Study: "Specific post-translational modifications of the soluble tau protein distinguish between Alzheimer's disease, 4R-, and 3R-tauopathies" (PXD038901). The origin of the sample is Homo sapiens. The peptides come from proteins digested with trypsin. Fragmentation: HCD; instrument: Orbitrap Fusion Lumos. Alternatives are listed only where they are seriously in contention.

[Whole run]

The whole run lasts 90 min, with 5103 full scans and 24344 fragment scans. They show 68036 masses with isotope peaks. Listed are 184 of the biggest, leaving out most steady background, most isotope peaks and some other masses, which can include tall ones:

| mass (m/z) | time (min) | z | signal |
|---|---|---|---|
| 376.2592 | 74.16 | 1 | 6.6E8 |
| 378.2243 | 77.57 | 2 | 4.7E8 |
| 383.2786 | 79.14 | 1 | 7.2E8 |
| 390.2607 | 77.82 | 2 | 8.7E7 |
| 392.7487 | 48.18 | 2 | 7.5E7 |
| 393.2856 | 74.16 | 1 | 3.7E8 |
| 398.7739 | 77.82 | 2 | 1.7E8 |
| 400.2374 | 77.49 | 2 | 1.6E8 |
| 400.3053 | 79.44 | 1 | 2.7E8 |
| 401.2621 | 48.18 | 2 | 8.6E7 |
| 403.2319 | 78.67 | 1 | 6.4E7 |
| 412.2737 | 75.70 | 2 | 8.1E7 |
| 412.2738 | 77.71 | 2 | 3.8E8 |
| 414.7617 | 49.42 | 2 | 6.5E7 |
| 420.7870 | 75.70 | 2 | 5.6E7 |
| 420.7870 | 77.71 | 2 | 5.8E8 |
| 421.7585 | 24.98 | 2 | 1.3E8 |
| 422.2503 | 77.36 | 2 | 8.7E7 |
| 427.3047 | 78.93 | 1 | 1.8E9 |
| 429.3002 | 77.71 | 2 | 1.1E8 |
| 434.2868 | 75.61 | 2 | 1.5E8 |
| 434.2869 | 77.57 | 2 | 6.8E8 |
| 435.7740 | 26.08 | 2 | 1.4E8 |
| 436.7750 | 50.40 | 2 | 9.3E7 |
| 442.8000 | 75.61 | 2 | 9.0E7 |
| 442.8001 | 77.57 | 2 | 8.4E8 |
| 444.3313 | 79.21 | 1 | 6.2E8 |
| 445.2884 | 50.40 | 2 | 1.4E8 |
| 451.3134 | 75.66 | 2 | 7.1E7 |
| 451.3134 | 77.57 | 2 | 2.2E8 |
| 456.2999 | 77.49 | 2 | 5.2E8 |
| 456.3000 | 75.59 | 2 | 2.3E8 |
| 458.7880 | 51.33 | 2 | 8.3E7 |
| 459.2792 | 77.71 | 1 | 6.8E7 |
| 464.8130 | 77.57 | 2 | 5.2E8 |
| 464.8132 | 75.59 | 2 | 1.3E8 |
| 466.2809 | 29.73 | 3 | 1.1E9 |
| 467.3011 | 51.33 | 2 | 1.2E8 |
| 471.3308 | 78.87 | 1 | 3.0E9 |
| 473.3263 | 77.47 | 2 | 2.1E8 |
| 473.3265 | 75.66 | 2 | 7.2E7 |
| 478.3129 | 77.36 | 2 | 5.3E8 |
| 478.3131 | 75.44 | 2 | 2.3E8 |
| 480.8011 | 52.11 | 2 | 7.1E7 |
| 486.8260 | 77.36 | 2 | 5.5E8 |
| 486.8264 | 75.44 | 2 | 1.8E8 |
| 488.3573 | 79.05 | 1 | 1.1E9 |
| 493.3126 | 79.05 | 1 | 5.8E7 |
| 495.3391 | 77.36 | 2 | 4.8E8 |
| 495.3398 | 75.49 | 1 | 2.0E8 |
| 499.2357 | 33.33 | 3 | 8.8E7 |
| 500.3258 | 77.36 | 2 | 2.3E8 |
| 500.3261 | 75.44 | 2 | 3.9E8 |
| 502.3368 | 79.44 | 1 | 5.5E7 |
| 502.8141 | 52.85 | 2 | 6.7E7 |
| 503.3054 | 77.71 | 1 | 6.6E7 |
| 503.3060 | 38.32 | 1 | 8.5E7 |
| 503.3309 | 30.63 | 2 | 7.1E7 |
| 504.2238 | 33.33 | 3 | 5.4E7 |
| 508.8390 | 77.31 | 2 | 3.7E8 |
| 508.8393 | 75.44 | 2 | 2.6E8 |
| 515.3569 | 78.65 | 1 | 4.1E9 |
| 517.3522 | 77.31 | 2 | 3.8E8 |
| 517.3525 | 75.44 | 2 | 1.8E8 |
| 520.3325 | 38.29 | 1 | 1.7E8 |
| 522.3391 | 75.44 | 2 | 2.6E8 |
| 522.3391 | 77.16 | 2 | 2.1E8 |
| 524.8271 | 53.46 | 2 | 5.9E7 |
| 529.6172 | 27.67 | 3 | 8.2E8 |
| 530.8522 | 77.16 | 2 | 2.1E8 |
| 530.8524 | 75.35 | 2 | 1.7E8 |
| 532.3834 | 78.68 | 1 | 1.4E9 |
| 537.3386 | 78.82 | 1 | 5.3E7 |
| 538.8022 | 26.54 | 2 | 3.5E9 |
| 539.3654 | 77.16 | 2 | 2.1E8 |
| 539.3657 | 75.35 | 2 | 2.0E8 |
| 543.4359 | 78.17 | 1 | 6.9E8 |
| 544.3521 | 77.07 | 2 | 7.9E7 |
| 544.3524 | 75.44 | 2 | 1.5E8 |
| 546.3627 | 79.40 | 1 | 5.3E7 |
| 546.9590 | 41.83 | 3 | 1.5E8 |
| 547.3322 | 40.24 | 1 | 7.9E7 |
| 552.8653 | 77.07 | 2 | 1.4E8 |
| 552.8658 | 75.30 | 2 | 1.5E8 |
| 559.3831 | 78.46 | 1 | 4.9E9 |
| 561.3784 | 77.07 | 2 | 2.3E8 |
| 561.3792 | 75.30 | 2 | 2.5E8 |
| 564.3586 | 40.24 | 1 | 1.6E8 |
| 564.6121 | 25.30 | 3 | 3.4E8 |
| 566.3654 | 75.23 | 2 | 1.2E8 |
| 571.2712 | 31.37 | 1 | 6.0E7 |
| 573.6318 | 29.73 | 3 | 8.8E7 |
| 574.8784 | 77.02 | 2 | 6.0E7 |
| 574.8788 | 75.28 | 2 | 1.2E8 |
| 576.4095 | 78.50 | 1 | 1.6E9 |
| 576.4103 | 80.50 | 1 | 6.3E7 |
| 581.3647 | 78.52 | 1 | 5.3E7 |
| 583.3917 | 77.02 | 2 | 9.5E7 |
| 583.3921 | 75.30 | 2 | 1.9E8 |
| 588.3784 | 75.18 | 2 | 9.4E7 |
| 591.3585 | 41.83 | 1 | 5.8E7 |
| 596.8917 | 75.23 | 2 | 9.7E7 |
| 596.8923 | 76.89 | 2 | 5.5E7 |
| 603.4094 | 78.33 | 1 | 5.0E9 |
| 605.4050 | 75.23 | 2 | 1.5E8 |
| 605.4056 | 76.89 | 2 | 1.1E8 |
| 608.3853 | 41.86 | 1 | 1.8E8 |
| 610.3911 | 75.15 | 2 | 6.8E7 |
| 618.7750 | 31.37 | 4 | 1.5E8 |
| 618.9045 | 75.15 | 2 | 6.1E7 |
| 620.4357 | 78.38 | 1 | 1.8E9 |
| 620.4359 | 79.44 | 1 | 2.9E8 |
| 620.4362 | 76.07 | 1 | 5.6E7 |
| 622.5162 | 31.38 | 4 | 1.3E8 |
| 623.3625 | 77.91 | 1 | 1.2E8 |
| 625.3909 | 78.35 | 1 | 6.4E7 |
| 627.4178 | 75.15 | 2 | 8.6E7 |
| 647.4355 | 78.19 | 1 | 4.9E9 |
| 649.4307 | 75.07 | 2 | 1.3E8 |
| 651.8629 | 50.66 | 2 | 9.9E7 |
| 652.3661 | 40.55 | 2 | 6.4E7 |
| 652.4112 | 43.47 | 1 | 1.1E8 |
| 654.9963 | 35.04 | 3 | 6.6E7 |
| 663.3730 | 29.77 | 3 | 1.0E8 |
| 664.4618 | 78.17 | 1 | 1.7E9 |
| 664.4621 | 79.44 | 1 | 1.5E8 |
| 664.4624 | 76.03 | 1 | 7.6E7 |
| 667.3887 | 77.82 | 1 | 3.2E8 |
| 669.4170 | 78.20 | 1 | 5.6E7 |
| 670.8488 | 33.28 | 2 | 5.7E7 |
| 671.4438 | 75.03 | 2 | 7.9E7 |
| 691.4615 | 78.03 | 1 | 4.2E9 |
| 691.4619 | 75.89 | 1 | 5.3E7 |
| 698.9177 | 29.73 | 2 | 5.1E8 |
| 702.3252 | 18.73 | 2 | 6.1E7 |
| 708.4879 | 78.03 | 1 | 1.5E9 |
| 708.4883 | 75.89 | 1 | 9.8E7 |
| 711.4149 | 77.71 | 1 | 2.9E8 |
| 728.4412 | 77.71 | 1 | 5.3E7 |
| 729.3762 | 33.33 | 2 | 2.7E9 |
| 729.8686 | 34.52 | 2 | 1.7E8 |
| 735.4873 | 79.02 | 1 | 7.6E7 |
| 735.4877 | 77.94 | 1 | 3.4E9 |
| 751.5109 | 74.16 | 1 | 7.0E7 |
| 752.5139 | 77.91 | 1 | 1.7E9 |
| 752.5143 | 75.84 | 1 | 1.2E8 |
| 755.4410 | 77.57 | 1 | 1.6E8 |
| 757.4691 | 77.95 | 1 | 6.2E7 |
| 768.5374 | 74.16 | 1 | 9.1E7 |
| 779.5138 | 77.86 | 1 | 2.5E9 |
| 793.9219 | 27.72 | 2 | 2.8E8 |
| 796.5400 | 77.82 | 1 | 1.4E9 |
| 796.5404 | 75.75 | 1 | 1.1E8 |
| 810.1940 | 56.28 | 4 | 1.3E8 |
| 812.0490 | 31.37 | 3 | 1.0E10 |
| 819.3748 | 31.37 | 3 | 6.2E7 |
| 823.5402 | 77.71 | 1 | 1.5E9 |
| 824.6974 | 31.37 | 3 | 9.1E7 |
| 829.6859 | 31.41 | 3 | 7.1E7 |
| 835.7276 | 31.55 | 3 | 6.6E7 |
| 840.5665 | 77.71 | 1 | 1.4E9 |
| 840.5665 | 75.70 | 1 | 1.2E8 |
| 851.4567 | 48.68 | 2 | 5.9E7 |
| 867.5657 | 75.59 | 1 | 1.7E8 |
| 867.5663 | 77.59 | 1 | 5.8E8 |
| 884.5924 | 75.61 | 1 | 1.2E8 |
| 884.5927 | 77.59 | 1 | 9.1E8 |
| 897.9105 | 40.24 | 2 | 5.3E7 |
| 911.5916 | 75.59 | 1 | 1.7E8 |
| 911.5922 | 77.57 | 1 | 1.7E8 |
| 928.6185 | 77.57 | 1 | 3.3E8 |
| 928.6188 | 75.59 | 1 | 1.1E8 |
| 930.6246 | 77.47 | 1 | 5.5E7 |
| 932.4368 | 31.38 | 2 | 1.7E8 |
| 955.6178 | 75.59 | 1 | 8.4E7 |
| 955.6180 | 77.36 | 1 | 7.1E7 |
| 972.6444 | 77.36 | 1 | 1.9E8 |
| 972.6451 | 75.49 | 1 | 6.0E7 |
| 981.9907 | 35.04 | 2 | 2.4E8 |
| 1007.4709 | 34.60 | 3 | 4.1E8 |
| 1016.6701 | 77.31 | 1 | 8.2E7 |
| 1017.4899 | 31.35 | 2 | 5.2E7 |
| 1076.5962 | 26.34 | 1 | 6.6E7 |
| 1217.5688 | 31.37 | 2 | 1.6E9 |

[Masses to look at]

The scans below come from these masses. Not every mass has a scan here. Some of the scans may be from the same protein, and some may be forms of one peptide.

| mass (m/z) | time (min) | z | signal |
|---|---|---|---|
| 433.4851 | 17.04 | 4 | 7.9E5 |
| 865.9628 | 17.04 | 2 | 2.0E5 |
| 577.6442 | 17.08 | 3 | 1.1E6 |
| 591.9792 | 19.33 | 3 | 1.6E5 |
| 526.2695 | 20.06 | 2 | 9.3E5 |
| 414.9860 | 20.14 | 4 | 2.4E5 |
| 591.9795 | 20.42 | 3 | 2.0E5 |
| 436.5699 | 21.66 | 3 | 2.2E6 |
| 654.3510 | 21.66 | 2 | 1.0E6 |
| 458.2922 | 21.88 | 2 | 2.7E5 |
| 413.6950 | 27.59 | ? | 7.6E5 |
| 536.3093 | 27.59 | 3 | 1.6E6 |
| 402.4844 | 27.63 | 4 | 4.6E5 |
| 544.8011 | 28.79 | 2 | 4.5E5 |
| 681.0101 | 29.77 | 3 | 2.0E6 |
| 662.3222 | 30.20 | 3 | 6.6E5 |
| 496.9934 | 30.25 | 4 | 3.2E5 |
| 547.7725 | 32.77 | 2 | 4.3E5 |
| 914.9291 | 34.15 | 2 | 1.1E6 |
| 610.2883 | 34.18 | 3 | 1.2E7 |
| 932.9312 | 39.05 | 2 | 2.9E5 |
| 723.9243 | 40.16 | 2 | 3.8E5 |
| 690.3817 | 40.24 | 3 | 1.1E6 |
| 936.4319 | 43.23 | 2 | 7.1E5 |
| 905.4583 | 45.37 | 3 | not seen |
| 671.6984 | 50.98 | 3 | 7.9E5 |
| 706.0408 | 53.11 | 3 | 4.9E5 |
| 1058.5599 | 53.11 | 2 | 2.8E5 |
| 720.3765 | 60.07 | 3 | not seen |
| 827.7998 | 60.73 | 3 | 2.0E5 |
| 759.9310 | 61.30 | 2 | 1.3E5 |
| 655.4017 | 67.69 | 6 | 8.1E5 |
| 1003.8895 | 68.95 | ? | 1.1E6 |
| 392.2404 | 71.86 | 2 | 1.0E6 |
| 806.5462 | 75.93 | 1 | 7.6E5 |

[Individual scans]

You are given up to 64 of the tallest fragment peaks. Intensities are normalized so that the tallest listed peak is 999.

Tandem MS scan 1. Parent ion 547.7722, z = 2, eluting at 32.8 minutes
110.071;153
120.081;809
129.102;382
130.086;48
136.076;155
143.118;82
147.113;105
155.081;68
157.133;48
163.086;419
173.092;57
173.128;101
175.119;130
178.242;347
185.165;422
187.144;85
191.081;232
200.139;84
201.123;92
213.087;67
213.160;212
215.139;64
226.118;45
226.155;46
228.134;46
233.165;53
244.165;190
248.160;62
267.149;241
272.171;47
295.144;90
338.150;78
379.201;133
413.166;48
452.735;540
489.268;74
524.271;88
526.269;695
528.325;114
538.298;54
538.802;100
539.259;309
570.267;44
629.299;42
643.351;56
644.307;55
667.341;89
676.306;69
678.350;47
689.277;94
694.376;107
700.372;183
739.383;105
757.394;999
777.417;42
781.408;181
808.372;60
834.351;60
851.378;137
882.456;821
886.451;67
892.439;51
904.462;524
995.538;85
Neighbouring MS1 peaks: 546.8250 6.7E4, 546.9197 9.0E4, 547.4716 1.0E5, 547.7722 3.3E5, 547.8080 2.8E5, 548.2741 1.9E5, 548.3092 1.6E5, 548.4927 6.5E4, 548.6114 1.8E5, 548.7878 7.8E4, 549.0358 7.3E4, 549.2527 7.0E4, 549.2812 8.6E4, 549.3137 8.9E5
Sequences that fit:
1. (carb)-FFGGDRGAPK	fairly high
Explained peaks: 147.113 -> y1; 244.165 -> y2; 528.325 -> y5; 643.351 -> y6; 700.372 -> y7; 757.394 -> y8; 379.201 -> y8++; 904.462 -> y9; 452.735 -> y9++; 191.081 -> b1; 338.150 -> b2; 851.378 -> b8; 129.102 -> y1-H2O; 130.086 -> y1-NH3; 226.155 -> y2-H2O; 739.383 -> y8-H2O; 886.451 -> y9-H2O; 834.351 -> b8-NH3; 163.086 -> a1; 539.259 -> parent-NH3++; 226.118 -> internal-GAP; 120.081 -> F immonium

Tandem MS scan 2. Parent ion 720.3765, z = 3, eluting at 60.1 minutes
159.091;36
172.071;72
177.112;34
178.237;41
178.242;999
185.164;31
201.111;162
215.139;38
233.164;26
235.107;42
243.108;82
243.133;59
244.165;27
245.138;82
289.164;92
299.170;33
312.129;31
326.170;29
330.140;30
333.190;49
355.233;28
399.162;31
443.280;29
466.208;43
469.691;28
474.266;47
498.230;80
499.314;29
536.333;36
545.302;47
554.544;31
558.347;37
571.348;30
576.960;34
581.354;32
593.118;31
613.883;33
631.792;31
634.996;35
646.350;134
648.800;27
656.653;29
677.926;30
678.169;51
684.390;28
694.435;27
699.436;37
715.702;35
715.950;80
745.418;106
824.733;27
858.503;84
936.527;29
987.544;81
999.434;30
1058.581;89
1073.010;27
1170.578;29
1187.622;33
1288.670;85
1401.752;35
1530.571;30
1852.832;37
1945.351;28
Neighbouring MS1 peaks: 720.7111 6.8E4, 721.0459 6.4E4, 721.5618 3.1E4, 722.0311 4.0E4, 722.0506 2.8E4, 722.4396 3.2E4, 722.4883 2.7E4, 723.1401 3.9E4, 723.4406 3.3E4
Sequences that fit:
1. (carb)-GAASSVLELTEAELVTAEAVR	fairly high
Explained peaks: 474.266 -> y4; 545.302 -> y5; 646.350 -> y6; 745.418 -> y7; 858.503 -> y8; 987.544 -> y9; 1058.581 -> y10; 1187.622 -> y11; 1288.670 -> y12; 1401.752 -> y13; 172.071 -> b2; 243.108 -> b3; 330.140 -> b4; 312.129 -> b4-H2O; 399.162 -> b5-H2O; 498.230 -> b6-H2O

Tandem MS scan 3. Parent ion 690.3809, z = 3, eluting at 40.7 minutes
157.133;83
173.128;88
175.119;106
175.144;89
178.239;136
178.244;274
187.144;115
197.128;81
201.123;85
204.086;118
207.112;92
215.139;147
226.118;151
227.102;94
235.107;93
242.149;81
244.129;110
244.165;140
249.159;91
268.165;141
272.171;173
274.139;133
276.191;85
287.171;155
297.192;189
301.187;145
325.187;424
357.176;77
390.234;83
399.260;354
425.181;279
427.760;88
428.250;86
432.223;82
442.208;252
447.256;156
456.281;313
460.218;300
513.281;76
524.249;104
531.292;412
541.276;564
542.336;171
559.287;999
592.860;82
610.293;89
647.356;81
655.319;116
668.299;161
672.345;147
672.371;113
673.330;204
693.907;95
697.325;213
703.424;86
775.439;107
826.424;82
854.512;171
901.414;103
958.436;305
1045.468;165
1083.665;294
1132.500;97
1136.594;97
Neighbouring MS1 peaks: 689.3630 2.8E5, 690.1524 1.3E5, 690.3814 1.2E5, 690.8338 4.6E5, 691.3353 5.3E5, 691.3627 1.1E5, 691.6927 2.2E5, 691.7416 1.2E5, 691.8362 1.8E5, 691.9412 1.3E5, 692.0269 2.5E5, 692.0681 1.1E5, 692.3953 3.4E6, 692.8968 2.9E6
Sequences that fit:
1. AAVDYYTTTPALVFGKPVR	medium
Explained peaks: 175.119 -> y1; 703.424 -> y6; 1083.665 -> y10; 542.336 -> y10++; 592.860 -> y11++; 693.907 -> y13++; 775.439 -> y14++; 242.149 -> b3; 357.176 -> b4

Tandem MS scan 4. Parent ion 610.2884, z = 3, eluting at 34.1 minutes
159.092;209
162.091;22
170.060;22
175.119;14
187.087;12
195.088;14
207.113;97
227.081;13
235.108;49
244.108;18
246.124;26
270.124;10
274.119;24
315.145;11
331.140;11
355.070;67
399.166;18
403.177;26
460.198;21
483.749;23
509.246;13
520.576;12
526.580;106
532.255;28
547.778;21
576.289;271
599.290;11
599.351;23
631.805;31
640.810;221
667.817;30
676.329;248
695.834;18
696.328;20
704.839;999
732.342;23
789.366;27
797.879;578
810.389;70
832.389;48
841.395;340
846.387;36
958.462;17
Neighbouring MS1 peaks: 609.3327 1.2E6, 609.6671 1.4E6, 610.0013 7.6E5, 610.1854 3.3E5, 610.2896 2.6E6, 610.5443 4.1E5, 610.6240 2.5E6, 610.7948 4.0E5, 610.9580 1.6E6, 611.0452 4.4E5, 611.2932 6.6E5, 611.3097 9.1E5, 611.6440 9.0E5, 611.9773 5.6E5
Sequences that fit:
1. FSWGAEGQRPGFGYGGR	high
Explained peaks: 175.119 -> y1; 509.246 -> y5; 810.389 -> y8; 483.749 -> y9++; 547.778 -> y10++; 576.289 -> y11++; 640.810 -> y12++; 676.329 -> y13++; 704.839 -> y14++; 797.879 -> y15++; 532.255 -> y15+++; 841.395 -> y16++; 235.108 -> b2; 631.805 -> y12-H2O++; 667.817 -> y13-NH3++; 695.834 -> y14-H2O++; 696.328 -> y14-NH3++; 789.366 -> y15-NH3++; 832.389 -> y16-H2O++; 403.177 -> b3-H2O; 460.198 -> b4-H2O; 207.113 -> a2; 244.108 -> internal-WG; 246.124 -> internal-SW-CO; 274.119 -> internal-SW; 315.145 -> internal-WGA; 331.140 -> internal-SWG; 159.092 -> W immonium

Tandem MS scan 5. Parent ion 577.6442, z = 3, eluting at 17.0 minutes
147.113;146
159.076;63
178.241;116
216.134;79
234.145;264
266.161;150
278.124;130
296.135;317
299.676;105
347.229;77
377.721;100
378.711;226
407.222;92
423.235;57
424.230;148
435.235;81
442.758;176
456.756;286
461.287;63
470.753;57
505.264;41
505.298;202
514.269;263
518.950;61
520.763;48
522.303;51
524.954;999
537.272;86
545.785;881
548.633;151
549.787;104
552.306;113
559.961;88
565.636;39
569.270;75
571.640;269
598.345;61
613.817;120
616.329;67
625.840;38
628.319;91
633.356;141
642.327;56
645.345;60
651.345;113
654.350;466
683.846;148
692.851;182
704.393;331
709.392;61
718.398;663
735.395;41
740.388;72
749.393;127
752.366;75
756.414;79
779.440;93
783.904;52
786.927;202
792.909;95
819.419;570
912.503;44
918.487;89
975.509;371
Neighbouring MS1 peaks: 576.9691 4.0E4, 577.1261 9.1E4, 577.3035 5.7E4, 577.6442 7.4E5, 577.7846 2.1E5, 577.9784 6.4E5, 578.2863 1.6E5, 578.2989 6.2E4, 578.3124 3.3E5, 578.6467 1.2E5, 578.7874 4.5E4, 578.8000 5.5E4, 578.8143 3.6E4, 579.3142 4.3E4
Sequences that fit:
1. SAHKGFKGVDAQGTLSK	high
Explained peaks: 147.113 -> y1; 234.145 -> y2; 347.229 -> y3; 505.298 -> y5; 633.356 -> y6; 704.393 -> y7; 819.419 -> y8; 918.487 -> y9; 975.509 -> y10; 552.306 -> y11++; 625.840 -> y12++; 654.350 -> y13++; 718.398 -> y14++; 786.927 -> y15++; 524.954 -> y15+++; 548.633 -> y16+++; 159.076 -> b2; 296.135 -> b3; 424.230 -> b4; 628.319 -> b6; 756.414 -> b7; 378.711 -> b7++; 407.222 -> b8++; 912.503 -> b9; 456.756 -> b9++; 514.269 -> b10++; 549.787 -> b11++; 613.817 -> b12++; 642.327 -> b13++; 692.851 -> b14++; 749.393 -> b15++; 792.909 -> b16++; 216.134 -> y2-H2O; 616.329 -> y6-NH3; 645.345 -> y13-H2O++; 709.392 -> y14-H2O++; 278.124 -> b3-H2O; 505.264 -> b10-H2O++; 683.846 -> b14-H2O++; 740.388 -> b15-H2O++; 783.904 -> b16-H2O++; 571.640 -> parent-H2O+++; 266.161 -> internal-HK; 461.287 -> internal-KGFK
Likely also present: GGNM(ox)KEVFTR, charge 2, m/z 577.78; its peaks: 423.235 -> y3; 522.303 -> y4; 651.345 -> y5; 779.440 -> y6

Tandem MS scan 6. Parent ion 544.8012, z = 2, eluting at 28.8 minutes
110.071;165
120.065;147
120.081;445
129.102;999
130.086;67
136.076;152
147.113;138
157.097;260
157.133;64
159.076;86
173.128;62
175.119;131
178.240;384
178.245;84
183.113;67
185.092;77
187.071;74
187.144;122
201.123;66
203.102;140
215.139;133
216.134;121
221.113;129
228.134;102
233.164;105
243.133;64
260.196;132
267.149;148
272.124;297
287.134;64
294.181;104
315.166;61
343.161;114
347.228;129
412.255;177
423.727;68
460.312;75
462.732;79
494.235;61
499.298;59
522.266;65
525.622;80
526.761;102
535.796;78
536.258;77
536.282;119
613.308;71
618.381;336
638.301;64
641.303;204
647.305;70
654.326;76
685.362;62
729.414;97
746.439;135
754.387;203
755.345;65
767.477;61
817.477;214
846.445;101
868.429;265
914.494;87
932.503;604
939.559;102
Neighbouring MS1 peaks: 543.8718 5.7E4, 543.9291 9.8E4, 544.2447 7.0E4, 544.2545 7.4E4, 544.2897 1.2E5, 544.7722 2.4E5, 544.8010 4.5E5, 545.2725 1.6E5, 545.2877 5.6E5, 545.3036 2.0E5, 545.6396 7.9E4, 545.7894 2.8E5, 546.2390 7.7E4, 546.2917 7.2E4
Sequences that fit:
1. GVDAQGTLSKI	high
Explained peaks: 260.196 -> y2; 347.228 -> y3; 460.312 -> y4; 618.381 -> y6; 746.439 -> y7; 817.477 -> y8; 932.503 -> y9; 157.097 -> b2; 272.124 -> b3; 343.161 -> b4; 729.414 -> y7-NH3; 914.494 -> y9-H2O; 129.102 -> a2; 315.166 -> a4; 535.796 -> parent-H2O++; 536.282 -> parent-NH3++; 287.134 -> internal-QGT

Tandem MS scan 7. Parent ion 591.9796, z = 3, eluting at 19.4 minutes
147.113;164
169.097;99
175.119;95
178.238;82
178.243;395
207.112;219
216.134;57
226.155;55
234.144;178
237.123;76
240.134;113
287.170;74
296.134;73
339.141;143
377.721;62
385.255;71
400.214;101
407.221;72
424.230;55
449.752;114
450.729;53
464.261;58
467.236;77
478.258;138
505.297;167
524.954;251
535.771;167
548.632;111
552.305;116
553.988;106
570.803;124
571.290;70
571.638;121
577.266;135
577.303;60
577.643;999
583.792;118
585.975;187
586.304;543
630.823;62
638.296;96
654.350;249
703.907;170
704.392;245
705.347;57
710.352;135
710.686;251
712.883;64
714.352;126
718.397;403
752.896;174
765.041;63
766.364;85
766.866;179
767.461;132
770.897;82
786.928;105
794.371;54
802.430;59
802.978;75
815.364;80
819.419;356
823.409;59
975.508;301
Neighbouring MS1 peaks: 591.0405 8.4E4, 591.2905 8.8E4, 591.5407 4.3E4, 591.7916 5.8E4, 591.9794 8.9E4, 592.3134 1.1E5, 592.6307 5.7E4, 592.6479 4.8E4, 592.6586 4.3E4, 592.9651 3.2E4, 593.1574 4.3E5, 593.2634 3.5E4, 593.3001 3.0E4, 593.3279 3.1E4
Compared with scan 5, this peptide measures about 43.01 Da heavier. The peaks in common include scan 5's y8, y10, y11++, y13++, y14++, y15++, y15+++ and y16+++. Moved by the same mass, divided by the ion's charge: that scan's b3 to 339.141, b4 to 467.236, b7++ to 400.214, b9++ to 478.258, b10++ to 535.771.
Sequences that fit:
1. (carb)-SAHKGFKGVDAQGTLSK	medium
Explained peaks: 147.113 -> y1; 234.144 -> y2; 505.297 -> y5; 704.392 -> y7; 819.419 -> y8; 975.508 -> y10; 552.305 -> y11++; 654.350 -> y13++; 718.397 -> y14++; 786.928 -> y15++; 524.954 -> y15+++; 548.632 -> y16+++; 339.141 -> b3; 467.236 -> b4; 400.214 -> b7++; 478.258 -> b9++; 535.771 -> b10++; 571.290 -> b11++; 714.352 -> b14++; 770.897 -> b15++; 216.134 -> y2-H2O; 705.347 -> b14-H2O++; 585.975 -> parent-H2O+++; 586.304 -> parent-NH3+++

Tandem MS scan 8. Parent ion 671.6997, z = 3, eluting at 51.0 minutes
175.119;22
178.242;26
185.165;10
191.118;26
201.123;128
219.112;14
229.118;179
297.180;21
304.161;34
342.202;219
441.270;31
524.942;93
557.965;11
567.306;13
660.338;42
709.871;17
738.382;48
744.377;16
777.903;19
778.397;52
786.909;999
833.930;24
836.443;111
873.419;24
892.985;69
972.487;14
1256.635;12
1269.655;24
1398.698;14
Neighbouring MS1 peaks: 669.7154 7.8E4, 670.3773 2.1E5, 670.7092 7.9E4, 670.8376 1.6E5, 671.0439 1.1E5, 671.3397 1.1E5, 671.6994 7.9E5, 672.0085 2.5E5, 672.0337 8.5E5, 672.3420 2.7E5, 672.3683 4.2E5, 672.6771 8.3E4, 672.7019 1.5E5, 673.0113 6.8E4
Sequences that fit:
1. DLLVPGVGELFGGGLREER	high
Explained peaks: 175.119 -> y1; 304.161 -> y2; 567.306 -> y10++; 660.338 -> y12++; 709.871 -> y13++; 738.382 -> y14++; 786.909 -> y15++; 836.443 -> y16++; 557.965 -> y16+++; 892.985 -> y17++; 229.118 -> b2; 342.202 -> b3; 441.270 -> b4; 777.903 -> y15-H2O++; 778.397 -> y15-NH3++; 201.123 -> a2

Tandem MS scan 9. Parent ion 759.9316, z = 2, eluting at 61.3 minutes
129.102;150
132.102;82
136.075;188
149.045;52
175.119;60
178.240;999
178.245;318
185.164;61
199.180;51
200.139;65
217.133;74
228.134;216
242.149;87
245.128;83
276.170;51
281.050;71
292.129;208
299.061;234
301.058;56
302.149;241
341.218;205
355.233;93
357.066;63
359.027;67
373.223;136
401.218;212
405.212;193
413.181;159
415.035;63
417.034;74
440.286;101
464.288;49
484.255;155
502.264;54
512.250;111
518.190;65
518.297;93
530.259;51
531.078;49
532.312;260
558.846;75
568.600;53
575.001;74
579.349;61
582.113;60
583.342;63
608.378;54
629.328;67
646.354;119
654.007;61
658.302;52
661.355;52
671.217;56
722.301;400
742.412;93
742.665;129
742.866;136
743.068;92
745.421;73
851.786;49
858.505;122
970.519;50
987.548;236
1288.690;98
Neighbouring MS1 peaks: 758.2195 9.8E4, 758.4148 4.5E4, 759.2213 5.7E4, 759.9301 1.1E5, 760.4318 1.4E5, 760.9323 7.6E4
Sequences that fit:
1. YQLLQLVEPFGVI	high
Explained peaks: 132.102 -> y1; 532.312 -> y5; 661.355 -> y6; 292.129 -> b2; 405.212 -> b3; 518.297 -> b4; 646.354 -> b5; 858.505 -> b7; 987.548 -> b8; 1288.690 -> b11; 629.328 -> b5-NH3; 742.412 -> b6-NH3; 970.519 -> b8-NH3; 302.149 -> internal-PFG; 341.218 -> internal-QLV; 355.233 -> internal-QLL; 401.218 -> internal-PFGV; 136.075 -> Y immonium

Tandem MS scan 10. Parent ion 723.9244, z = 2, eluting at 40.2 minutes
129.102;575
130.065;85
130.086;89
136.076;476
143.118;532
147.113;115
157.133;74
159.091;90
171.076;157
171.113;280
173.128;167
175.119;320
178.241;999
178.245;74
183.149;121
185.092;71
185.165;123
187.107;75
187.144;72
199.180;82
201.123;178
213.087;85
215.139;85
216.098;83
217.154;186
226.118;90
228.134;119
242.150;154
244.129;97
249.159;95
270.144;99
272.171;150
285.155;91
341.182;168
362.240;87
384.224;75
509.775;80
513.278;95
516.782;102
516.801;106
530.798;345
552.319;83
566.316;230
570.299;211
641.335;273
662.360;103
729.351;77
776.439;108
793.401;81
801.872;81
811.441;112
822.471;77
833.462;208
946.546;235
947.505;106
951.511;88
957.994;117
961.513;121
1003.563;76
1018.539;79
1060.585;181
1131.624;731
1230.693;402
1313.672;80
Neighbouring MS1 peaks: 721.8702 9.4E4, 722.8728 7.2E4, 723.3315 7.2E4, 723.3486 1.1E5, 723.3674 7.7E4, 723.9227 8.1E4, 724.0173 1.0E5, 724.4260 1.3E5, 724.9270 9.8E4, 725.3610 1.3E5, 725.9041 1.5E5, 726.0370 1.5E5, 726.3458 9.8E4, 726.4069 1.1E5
Sequences that fit:
1. VALQHNLGIGGAVVV	high
Explained peaks: 217.154 -> y2; 171.113 -> b2; 776.439 -> b7; 833.462 -> b8; 946.546 -> b9; 1003.563 -> b10; 1060.585 -> b11; 530.798 -> b11++; 1131.624 -> b12; 566.316 -> b12++; 1230.693 -> b13; 143.118 -> a2; 228.134 -> internal-GIG; 285.155 -> internal-NLG

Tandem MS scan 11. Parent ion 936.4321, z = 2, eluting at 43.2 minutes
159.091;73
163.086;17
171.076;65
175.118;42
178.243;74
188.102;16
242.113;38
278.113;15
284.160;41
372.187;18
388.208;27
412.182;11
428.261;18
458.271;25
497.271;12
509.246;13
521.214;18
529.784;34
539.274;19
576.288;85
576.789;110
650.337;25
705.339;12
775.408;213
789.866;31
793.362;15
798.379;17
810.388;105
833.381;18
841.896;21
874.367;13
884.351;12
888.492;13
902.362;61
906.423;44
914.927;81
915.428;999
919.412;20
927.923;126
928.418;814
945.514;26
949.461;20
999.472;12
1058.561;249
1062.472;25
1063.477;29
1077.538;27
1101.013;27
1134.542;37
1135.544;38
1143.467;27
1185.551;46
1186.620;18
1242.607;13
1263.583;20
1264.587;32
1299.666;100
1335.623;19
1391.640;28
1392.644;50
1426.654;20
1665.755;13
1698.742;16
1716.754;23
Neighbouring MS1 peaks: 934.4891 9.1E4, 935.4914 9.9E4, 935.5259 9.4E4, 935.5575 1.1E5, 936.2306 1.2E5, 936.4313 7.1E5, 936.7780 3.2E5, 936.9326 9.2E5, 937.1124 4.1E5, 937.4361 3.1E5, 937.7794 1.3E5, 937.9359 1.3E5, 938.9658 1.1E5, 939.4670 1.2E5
Sequences that fit:
1. (carb)-FSWGAEGQRPGFGYGGR	low
Explained peaks: 175.118 -> y1; 509.246 -> y5; 810.388 -> y8; 576.288 -> y11++; 278.113 -> b2; 521.214 -> b4; 1062.472 -> b9; 793.362 -> y8-NH3; 949.461 -> y9-NH3; 1134.542 -> y11-NH3; 1263.583 -> y12-NH3; 1391.640 -> y14-NH3; 163.086 -> a1; 927.923 -> parent-NH3++; 159.091 -> W immonium; 576.789 -> y11++ 13C; 1063.477 -> b9 13C; 1135.544 -> y11-NH3 13C

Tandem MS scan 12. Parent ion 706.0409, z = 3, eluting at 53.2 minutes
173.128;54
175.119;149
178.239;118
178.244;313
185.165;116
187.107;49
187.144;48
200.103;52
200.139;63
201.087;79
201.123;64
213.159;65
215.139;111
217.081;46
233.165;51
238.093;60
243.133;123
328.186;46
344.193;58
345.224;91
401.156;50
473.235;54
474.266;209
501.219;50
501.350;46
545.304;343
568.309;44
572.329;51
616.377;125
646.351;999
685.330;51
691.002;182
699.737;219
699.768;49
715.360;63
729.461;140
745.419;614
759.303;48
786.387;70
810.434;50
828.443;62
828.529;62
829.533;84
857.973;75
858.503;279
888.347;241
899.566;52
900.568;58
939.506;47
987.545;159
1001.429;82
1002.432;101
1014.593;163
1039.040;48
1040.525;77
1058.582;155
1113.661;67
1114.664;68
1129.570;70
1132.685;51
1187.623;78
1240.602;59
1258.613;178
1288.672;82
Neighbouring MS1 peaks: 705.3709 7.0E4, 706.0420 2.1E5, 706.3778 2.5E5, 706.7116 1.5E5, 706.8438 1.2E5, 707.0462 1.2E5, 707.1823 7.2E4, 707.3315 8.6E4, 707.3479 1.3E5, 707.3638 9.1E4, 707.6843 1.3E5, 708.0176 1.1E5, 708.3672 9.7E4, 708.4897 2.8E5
Compared with scan 2, the neutral mass is about 43.01 Da lighter. The peaks in common include that scan's y5, y6, y7, y8, y9, y10, y11 and y12. Shifted by that mass: scan 2's b3 to 200.103.
Sequences that fit:
1. GAASSVLELTEAELVTAEAVR	high
Explained peaks: 175.119 -> y1; 345.224 -> y3; 474.266 -> y4; 545.304 -> y5; 646.351 -> y6; 745.419 -> y7; 858.503 -> y8; 987.545 -> y9; 1058.582 -> y10; 1187.623 -> y11; 1288.672 -> y12; 200.103 -> b3; 473.235 -> b6; 715.360 -> b8; 828.443 -> b9; 1129.570 -> b12; 1258.613 -> b13; 568.309 -> b7-H2O; 810.434 -> b9-H2O; 1040.525 -> b11-H2O; 1240.602 -> b13-H2O; 173.128 -> internal-VT-CO; 185.165 -> internal-VL-CO; 187.107 -> internal-SV; 187.144 -> internal-LT-CO; 201.087 -> internal-EA; 201.123 -> internal-VT; 213.159 -> internal-VL; 215.139 -> internal-LT; 243.133 -> internal-LE

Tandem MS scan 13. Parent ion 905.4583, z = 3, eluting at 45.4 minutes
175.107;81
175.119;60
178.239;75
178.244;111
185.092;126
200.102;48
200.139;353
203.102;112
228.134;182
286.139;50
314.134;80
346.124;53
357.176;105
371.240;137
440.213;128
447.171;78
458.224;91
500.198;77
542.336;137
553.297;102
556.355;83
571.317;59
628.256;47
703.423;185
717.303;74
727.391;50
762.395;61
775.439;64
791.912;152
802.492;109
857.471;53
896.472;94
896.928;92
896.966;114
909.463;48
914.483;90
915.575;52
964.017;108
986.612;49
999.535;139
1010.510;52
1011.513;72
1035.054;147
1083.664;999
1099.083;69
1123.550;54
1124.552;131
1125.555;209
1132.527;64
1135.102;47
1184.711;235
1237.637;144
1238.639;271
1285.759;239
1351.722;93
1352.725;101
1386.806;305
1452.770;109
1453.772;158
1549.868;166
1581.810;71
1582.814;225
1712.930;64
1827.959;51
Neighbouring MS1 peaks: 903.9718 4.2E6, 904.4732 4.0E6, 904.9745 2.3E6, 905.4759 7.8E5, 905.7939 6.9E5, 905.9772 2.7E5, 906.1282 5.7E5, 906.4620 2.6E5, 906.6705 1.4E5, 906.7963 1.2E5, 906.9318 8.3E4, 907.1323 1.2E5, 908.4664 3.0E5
Sequences that fit:
1. TTEDAQAAVDYYTTTPALVFGKPVR	high
Explained peaks: 175.119 -> y1; 371.240 -> y3; 556.355 -> y5; 703.423 -> y6; 802.492 -> y7; 915.575 -> y8; 986.612 -> y9; 1083.664 -> y10; 542.336 -> y10++; 1184.711 -> y11; 1285.759 -> y12; 1386.806 -> y13; 1549.868 -> y14; 775.439 -> y14++; 1712.930 -> y15; 1827.959 -> y16; 914.483 -> y16++; 964.017 -> y17++; 999.535 -> y18++; 1035.054 -> y19++; 1099.083 -> y20++; 203.102 -> b2; 447.171 -> b4; 717.303 -> b7; 185.092 -> b2-H2O; 314.134 -> b3-H2O; 500.198 -> b5-H2O; 628.256 -> b6-H2O; 175.107 -> a2; 200.102 -> internal-AQ; 286.139 -> internal-AVD; 346.124 -> internal-TED; 357.176 -> internal-AAVD

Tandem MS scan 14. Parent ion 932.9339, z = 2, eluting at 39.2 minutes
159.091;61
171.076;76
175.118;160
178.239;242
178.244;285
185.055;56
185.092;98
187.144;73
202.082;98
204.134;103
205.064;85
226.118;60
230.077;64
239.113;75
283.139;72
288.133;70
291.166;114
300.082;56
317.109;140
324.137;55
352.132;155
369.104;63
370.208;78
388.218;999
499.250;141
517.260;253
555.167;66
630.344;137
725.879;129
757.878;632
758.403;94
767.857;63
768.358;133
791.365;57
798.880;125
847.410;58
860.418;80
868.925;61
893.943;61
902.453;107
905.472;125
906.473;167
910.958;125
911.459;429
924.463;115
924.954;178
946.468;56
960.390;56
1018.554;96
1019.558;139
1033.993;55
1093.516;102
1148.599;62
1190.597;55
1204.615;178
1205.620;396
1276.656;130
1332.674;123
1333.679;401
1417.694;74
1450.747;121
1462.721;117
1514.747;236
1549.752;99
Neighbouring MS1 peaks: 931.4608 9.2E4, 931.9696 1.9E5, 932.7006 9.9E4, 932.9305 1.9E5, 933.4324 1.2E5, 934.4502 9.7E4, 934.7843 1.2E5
Sequences that fit:
1. SNDSEGAGELFQLEPSGK	high
Explained peaks: 204.134 -> y2; 291.166 -> y3; 388.218 -> y4; 517.260 -> y5; 630.344 -> y6; 758.403 -> y7; 905.472 -> y8; 1018.554 -> y9; 1204.615 -> y11; 1332.674 -> y13; 202.082 -> b2; 317.109 -> b3; 960.390 -> b10; 370.208 -> y4-H2O; 499.250 -> y5-H2O; 185.055 -> b2-NH3; 300.082 -> b3-NH3

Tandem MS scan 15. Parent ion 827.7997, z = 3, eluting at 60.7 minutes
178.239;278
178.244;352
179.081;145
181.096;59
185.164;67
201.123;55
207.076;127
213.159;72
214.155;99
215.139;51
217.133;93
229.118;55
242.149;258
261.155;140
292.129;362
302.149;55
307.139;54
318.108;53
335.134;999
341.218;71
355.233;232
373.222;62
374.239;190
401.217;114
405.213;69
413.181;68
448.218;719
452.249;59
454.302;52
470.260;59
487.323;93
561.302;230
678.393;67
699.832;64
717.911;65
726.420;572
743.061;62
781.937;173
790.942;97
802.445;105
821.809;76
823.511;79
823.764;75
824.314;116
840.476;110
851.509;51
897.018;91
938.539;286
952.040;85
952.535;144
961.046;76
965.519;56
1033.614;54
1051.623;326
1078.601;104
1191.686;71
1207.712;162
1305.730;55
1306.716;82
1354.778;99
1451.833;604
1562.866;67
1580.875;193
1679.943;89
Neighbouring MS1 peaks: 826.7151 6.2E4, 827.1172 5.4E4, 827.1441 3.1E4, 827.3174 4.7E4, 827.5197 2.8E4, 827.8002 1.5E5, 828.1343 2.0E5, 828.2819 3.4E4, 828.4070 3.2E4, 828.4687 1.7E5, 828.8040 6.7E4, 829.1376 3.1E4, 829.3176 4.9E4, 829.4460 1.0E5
Sequences that fit:
1. (carb)-YQLLQLVEPFGVISNHLILNK	fairly high
Explained peaks: 261.155 -> y2; 374.239 -> y3; 487.323 -> y4; 851.509 -> y7; 938.539 -> y8; 1051.623 -> y9; 1207.712 -> y11; 1354.778 -> y12; 1451.833 -> y13; 726.420 -> y13++; 1580.875 -> y14; 790.942 -> y14++; 1679.943 -> y15; 840.476 -> y15++; 897.018 -> y16++; 961.046 -> y17++; 207.076 -> b1; 335.134 -> b2; 448.218 -> b3; 561.302 -> b4; 802.445 -> b6; 1033.614 -> y9-H2O; 717.911 -> y13-NH3++; 1562.866 -> y14-H2O; 781.937 -> y14-H2O++; 952.040 -> y17-H2O++; 952.535 -> y17-NH3++; 318.108 -> b2-NH3; 179.081 -> a1; 307.139 -> a2; 185.164 -> internal-LV-CO; 201.123 -> internal-IS; 213.159 -> internal-LV; 214.155 -> internal-QL-CO; 229.118 -> internal-VE; 242.149 -> internal-QL; 302.149 -> internal-PFG; 341.218 -> internal-QLV; 355.233 -> internal-QLL; 401.217 -> internal-PFGV; 454.302 -> internal-LQLV; 470.260 -> internal-QLVE

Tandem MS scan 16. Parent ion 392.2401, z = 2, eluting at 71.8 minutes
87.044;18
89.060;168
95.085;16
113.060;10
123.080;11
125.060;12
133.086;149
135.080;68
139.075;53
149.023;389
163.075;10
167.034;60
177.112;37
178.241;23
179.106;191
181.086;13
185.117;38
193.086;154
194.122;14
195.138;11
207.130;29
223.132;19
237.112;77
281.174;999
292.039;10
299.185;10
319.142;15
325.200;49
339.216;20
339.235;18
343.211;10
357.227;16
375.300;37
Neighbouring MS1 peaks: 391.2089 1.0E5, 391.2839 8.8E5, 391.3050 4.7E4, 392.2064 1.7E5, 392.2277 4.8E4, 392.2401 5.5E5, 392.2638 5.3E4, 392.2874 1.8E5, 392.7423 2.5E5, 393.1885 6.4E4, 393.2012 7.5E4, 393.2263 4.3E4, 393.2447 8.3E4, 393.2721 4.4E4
Sequences that fit: not identified

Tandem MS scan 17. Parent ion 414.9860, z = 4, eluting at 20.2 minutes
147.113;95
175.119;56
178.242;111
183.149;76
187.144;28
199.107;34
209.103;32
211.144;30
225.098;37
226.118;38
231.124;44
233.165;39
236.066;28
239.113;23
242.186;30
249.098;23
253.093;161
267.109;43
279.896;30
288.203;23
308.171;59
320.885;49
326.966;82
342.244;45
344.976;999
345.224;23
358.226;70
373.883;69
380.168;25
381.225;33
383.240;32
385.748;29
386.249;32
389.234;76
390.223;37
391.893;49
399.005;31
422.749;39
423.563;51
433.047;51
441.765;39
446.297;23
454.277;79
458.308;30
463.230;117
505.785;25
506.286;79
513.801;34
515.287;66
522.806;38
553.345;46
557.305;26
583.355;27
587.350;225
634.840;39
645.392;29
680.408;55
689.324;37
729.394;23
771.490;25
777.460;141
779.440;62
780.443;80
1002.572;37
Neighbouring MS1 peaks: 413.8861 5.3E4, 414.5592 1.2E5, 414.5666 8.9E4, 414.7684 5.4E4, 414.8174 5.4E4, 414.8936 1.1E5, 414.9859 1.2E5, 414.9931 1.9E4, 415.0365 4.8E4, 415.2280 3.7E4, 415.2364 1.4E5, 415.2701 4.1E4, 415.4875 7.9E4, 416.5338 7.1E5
Sequences that fit:
1. IFKHEPQPPHSVLK	high
Explained peaks: 147.113 -> y1; 446.297 -> y4; 583.355 -> y5; 680.408 -> y6; 777.460 -> y7; 389.234 -> y7++; 1002.572 -> y9; 634.840 -> y11++; 423.563 -> y11+++; 515.287 -> y13+++; 242.186 -> y2-H2O; 557.305 -> y10-H2O++; 233.165 -> a2
Likely also present: DHPLPEVAHVK, charge 3, m/z 414.56; its peaks: 253.093 -> b2; 383.240 -> y3; 454.277 -> y4; 463.230 -> b4; 553.345 -> y5; 689.324 -> b6; 779.440 -> y7

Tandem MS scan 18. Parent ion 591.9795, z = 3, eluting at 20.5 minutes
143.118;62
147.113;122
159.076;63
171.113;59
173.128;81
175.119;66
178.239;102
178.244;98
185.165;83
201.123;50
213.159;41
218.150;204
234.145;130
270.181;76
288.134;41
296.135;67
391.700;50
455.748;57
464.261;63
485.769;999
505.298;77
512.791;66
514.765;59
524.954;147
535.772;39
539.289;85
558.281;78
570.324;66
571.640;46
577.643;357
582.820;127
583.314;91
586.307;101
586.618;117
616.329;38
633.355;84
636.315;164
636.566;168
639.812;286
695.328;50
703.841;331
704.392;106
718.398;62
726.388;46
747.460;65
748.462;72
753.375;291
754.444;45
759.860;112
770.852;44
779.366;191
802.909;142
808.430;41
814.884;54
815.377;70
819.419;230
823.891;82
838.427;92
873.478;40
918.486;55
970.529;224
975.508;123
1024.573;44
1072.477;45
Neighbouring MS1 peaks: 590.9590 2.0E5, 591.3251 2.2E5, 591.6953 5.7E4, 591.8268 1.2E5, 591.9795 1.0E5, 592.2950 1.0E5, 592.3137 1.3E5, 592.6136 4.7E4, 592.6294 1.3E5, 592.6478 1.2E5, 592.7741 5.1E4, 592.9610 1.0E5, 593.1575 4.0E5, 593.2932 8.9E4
Sequences that fit:
1. SAHK(carb)GFKGVDAQGTLSK	very low
2. SAHKGFK(carb)GVDAQGTLSK	very low
3. (carb)-SAHKGFKGVDAQGTLSK	very low
Explained peaks, taking the likeliest candidate: 147.113 -> y1; 234.145 -> y2; 505.298 -> y5; 633.355 -> y6; 704.392 -> y7; 819.419 -> y8; 918.486 -> y9; 975.508 -> y10; 808.430 -> y15++; 539.289 -> y15+++; 159.076 -> b2; 296.135 -> b3; 535.772 -> b10++; 616.329 -> y6-NH3; 391.700 -> b7-NH3++; 838.427 -> b8-H2O; 586.307 -> parent-NH3+++

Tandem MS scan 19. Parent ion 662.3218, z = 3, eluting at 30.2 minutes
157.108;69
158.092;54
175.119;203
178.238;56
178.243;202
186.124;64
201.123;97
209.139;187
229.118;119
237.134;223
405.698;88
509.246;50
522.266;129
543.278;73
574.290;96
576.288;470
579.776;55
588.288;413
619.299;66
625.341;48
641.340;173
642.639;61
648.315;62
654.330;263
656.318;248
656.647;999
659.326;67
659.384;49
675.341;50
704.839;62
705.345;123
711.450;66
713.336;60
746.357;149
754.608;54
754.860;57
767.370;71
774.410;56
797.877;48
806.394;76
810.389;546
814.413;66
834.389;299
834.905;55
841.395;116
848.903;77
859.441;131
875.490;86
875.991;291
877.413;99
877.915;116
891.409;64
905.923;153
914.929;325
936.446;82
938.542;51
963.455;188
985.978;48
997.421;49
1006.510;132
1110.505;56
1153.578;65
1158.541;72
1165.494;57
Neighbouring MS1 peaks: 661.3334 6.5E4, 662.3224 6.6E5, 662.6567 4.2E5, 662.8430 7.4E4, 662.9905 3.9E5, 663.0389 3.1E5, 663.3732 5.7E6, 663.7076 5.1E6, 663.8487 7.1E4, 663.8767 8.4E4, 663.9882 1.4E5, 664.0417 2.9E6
Compared with scan 4, the neutral mass is about 156.10 Da heavier. Shared peaks include scan 4's y1, y5, y8, y11++, y14++, y15++ and y16++.
Sequences that fit:
1. RFSWGAEGQRPGFGYGGR	high
Explained peaks: 175.119 -> y1; 509.246 -> y5; 656.318 -> y6; 713.336 -> y7; 810.389 -> y8; 405.698 -> y8++; 576.288 -> y11++; 704.839 -> y14++; 797.877 -> y15++; 841.395 -> y16++; 914.929 -> y17++; 705.345 -> b6; 834.389 -> b7; 891.409 -> b8; 588.288 -> b10++; 767.370 -> b14++; 848.903 -> b15++; 877.413 -> b16++; 905.923 -> b17++; 157.108 -> y1-H2O; 158.092 -> y1-NH3; 1158.541 -> b10-NH3; 579.776 -> b10-NH3++; 806.394 -> a7; 656.647 -> parent-NH3+++; 877.915 -> b16++ 13C

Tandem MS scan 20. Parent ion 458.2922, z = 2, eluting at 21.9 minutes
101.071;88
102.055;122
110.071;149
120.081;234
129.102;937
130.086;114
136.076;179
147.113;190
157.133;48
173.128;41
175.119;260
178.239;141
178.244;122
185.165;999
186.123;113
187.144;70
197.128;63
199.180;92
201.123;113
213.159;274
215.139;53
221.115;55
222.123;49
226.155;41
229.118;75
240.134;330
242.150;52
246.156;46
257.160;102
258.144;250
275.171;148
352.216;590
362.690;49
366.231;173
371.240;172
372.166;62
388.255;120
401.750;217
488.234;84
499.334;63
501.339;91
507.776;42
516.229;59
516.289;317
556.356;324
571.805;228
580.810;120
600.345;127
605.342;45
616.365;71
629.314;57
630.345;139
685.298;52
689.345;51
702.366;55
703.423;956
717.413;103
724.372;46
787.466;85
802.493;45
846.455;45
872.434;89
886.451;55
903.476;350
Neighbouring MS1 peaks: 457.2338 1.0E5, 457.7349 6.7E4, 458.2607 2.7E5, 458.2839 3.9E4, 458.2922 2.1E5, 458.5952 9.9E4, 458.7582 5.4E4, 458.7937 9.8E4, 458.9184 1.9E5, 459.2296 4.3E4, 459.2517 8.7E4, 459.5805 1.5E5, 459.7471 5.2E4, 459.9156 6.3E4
Against scan 13, the neutral mass is about 1798.78 Da lighter. Recurring here: that scan's y1, y3, y5, y6 and y7.
Sequences that fit:
1. LVFGKPVR	high
Explained peaks: 175.119 -> y1; 371.240 -> y3; 499.334 -> y4; 556.356 -> y5; 703.423 -> y6; 352.216 -> y6++; 802.493 -> y7; 401.750 -> y7++; 213.159 -> b2; 257.160 -> y2-NH3; 185.165 -> a2; 120.081 -> F immonium

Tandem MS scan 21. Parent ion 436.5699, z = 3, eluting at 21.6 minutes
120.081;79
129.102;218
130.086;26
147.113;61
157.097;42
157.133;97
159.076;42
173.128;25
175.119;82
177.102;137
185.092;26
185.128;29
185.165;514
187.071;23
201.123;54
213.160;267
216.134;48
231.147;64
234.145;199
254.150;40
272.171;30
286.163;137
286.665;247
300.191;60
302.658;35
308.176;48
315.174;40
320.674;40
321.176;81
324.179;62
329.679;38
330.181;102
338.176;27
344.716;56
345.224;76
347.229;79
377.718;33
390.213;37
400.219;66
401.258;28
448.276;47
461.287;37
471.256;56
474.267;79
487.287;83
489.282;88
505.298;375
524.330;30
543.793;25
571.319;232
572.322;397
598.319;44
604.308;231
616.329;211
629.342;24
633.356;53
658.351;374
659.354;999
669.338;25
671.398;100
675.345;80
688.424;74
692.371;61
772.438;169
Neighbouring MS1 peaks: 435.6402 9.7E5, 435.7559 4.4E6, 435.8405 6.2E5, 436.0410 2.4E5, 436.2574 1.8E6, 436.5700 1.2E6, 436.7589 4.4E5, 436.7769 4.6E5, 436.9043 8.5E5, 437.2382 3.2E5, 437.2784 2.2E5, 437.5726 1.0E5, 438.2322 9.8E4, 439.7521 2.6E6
Compared with scan 5, the neutral mass is about 423.22 Da lighter. The peaks in common include that scan's y1, y2, y3, y5 and y6. Shifted by that mass, divided by the ion's charge: scan 5's b9 to 489.282 (b5 here), b10++ to 302.658 (b6++ here), b11++ to 338.176 (b7++ here).
Sequences that fit:
1. GFKGVDAQGTLSK	high
Explained peaks: 147.113 -> y1; 234.145 -> y2; 347.229 -> y3; 448.276 -> y4; 505.298 -> y5; 633.356 -> y6; 390.213 -> b4; 489.282 -> b5; 604.308 -> b6; 302.658 -> b6++; 675.345 -> b7; 338.176 -> b7++; 129.102 -> y1-H2O; 130.086 -> y1-NH3; 216.134 -> y2-H2O; 487.287 -> y5-H2O; 616.329 -> y6-NH3; 308.176 -> y6-H2O++; 543.793 -> y11-NH3++; 177.102 -> a2; 461.287 -> a5; 400.219 -> internal-KGVD; 120.081 -> F immonium
Likely also present: VLSPEAVR, charge 2, m/z 435.76; its peaks: 175.119 -> y1; 213.160 -> b2; 300.191 -> b3; 345.224 -> y3; 474.267 -> y4; 571.319 -> y5; 658.351 -> y6

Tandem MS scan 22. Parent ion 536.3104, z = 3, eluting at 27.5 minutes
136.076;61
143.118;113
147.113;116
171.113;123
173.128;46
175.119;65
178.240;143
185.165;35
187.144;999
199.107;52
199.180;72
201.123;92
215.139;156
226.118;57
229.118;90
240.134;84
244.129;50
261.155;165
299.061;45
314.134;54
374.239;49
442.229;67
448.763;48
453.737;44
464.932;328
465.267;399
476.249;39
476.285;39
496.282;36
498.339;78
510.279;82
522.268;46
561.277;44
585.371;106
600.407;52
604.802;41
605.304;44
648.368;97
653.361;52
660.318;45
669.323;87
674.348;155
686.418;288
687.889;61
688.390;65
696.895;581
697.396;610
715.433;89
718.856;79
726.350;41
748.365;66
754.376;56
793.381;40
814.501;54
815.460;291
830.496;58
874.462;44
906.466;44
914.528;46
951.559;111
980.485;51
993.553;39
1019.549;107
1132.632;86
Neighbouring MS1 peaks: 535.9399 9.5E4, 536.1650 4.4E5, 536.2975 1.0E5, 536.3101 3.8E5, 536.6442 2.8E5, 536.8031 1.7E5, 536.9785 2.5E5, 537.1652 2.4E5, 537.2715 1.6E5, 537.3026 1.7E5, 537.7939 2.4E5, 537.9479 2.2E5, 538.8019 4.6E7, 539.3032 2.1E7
Sequences that fit:
1. TIPTDKHVDLLINK	high
Explained peaks: 147.113 -> y1; 261.155 -> y2; 374.239 -> y3; 600.407 -> y5; 715.433 -> y6; 814.501 -> y7; 951.559 -> y8; 476.285 -> y8++; 648.368 -> y11++; 696.895 -> y12++; 464.932 -> y12+++; 215.139 -> b2; 244.129 -> y2-NH3; 687.889 -> y12-H2O++; 187.144 -> a2; 314.134 -> internal-PTD; 442.229 -> internal-PTDK; 465.267 -> y12+++ 13C; 688.390 -> y12-H2O++ 13C; 697.396 -> y12++ 13C

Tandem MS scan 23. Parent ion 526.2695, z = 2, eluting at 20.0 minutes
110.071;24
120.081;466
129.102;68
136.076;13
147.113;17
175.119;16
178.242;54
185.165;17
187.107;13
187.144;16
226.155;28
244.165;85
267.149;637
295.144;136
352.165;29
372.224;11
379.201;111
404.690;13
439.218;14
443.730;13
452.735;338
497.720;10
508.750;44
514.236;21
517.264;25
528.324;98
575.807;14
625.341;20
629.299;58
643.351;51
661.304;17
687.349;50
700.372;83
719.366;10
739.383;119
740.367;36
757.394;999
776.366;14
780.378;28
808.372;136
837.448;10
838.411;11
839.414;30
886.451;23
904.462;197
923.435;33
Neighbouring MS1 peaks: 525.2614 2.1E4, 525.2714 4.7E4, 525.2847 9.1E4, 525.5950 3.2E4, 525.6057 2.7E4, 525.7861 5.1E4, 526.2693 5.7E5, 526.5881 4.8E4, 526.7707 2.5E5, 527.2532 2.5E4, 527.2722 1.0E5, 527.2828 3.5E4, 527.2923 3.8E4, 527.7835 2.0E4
Against scan 1, this peptide measures about 43.01 Da lighter. The peaks in common include scan 1's y2, y5, y6, y7, y8, y8++, y9 and y9++. Moved by the same mass: that scan's b2 to 295.144, b8 to 808.372.
Sequences that fit:
1. FFGGDRGAPK	high
Explained peaks: 147.113 -> y1; 244.165 -> y2; 372.224 -> y4; 528.324 -> y5; 643.351 -> y6; 700.372 -> y7; 757.394 -> y8; 379.201 -> y8++; 904.462 -> y9; 452.735 -> y9++; 295.144 -> b2; 352.165 -> b3; 808.372 -> b8; 404.690 -> b8++; 129.102 -> y1-H2O; 226.155 -> y2-H2O; 625.341 -> y6-H2O; 739.383 -> y8-H2O; 740.367 -> y8-NH3; 886.451 -> y9-H2O; 443.730 -> y9-H2O++; 267.149 -> a2; 780.378 -> a8; 517.264 -> parent-H2O++; 120.081 -> F immonium

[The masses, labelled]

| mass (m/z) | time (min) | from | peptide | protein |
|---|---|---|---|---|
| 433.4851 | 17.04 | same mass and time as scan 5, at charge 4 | SAHKGFKGVDAQGTLSK | MBP |
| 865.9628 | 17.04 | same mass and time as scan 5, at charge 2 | SAHKGFKGVDAQGTLSK | MBP |
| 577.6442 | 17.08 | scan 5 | SAHKGFKGVDAQGTLSK | MBP |
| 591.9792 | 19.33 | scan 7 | (carb)-SAHKGFKGVDAQGTLSK (uncertain) | MBP, if the peptide is right |
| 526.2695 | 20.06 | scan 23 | FFGGDRGAPK | MBP |
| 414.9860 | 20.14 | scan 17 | IFKHEPQPPHSVLK | NCKIPSD |
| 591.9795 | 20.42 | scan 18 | SAHK(carb)GFKGVDAQGTLSK (site uncertain) | MBP |
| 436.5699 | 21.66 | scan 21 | GFKGVDAQGTLSK | MBP |
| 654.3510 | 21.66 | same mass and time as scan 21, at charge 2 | GFKGVDAQGTLSK | MBP |
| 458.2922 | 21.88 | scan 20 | LVFGKPVR | MATR3 |
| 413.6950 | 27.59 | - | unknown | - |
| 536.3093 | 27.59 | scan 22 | TIPTDKHVDLLINK | SCP2 |
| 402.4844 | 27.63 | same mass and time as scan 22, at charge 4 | TIPTDKHVDLLINK | SCP2 |
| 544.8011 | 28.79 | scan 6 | GVDAQGTLSKI | MBP |
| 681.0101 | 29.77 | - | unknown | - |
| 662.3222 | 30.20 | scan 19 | RFSWGAEGQRPGFGYGGR | MBP |
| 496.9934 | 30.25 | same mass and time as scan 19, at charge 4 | RFSWGAEGQRPGFGYGGR | MBP |
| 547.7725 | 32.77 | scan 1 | (carb)-FFGGDRGAPK | MBP |
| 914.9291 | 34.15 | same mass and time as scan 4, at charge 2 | FSWGAEGQRPGFGYGGR | MBP |
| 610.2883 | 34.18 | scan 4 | FSWGAEGQRPGFGYGGR | MBP |
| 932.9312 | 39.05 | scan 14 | SNDSEGAGELFQLEPSGK | NARS2 |
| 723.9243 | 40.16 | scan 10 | VALQHNLGIGGAVVV | SCP2 |
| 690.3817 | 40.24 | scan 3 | AAVDYYTTTPALVFGKPVR (uncertain) | MATR3, if the peptide is right |
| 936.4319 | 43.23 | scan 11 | (carb)-FSWGAEGQRPGFGYGGR (only a guess) | MBP, if the peptide is right |
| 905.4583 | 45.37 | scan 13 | TTEDAQAAVDYYTTTPALVFGKPVR | MATR3 |
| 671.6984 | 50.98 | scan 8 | DLLVPGVGELFGGGLREER | NARS2 |
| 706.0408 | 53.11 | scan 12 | GAASSVLELTEAELVTAEAVR | ALDH1L1 |
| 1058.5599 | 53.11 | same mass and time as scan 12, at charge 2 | GAASSVLELTEAELVTAEAVR | ALDH1L1 |
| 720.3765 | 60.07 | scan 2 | (carb)-GAASSVLELTEAELVTAEAVR | ALDH1L1 |
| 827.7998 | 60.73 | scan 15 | (carb)-YQLLQLVEPFGVISNHLILNK | MATR3 |
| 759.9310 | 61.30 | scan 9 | YQLLQLVEPFGVI | MATR3 |
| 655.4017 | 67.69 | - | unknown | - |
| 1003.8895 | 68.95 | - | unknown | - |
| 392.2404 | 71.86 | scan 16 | unknown | - |
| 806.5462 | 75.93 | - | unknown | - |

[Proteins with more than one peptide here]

- Scans 1, 4, 5, 6, 18, 19, 21 and 23: 6 peptides of Myelin basic protein (MBP, P02686). These scans cover residues 178-187, 247-264 and 270-287 of its 304 residues. Scans 7 and 11 may belong here too.
- Scans 8 and 14: 2 peptides of Asparaginyl-tRNA synthetase (NARS2, Q96I59). These scans cover residues 185-202 and 393-411 of its 477 residues.
- Scans 9, 13, 15 and 20: 4 peptides of Matrin-3 (MATR3, P43243). These scans cover residues 413-433 and 443-467 of its 847 residues. Scan 3 may belong here too.
- Scans 10 and 22: 2 peptides of Sterol carrier protein 2 (SCP2, P22307). These scans cover residues 137-150 and 386-400 of its 547 residues.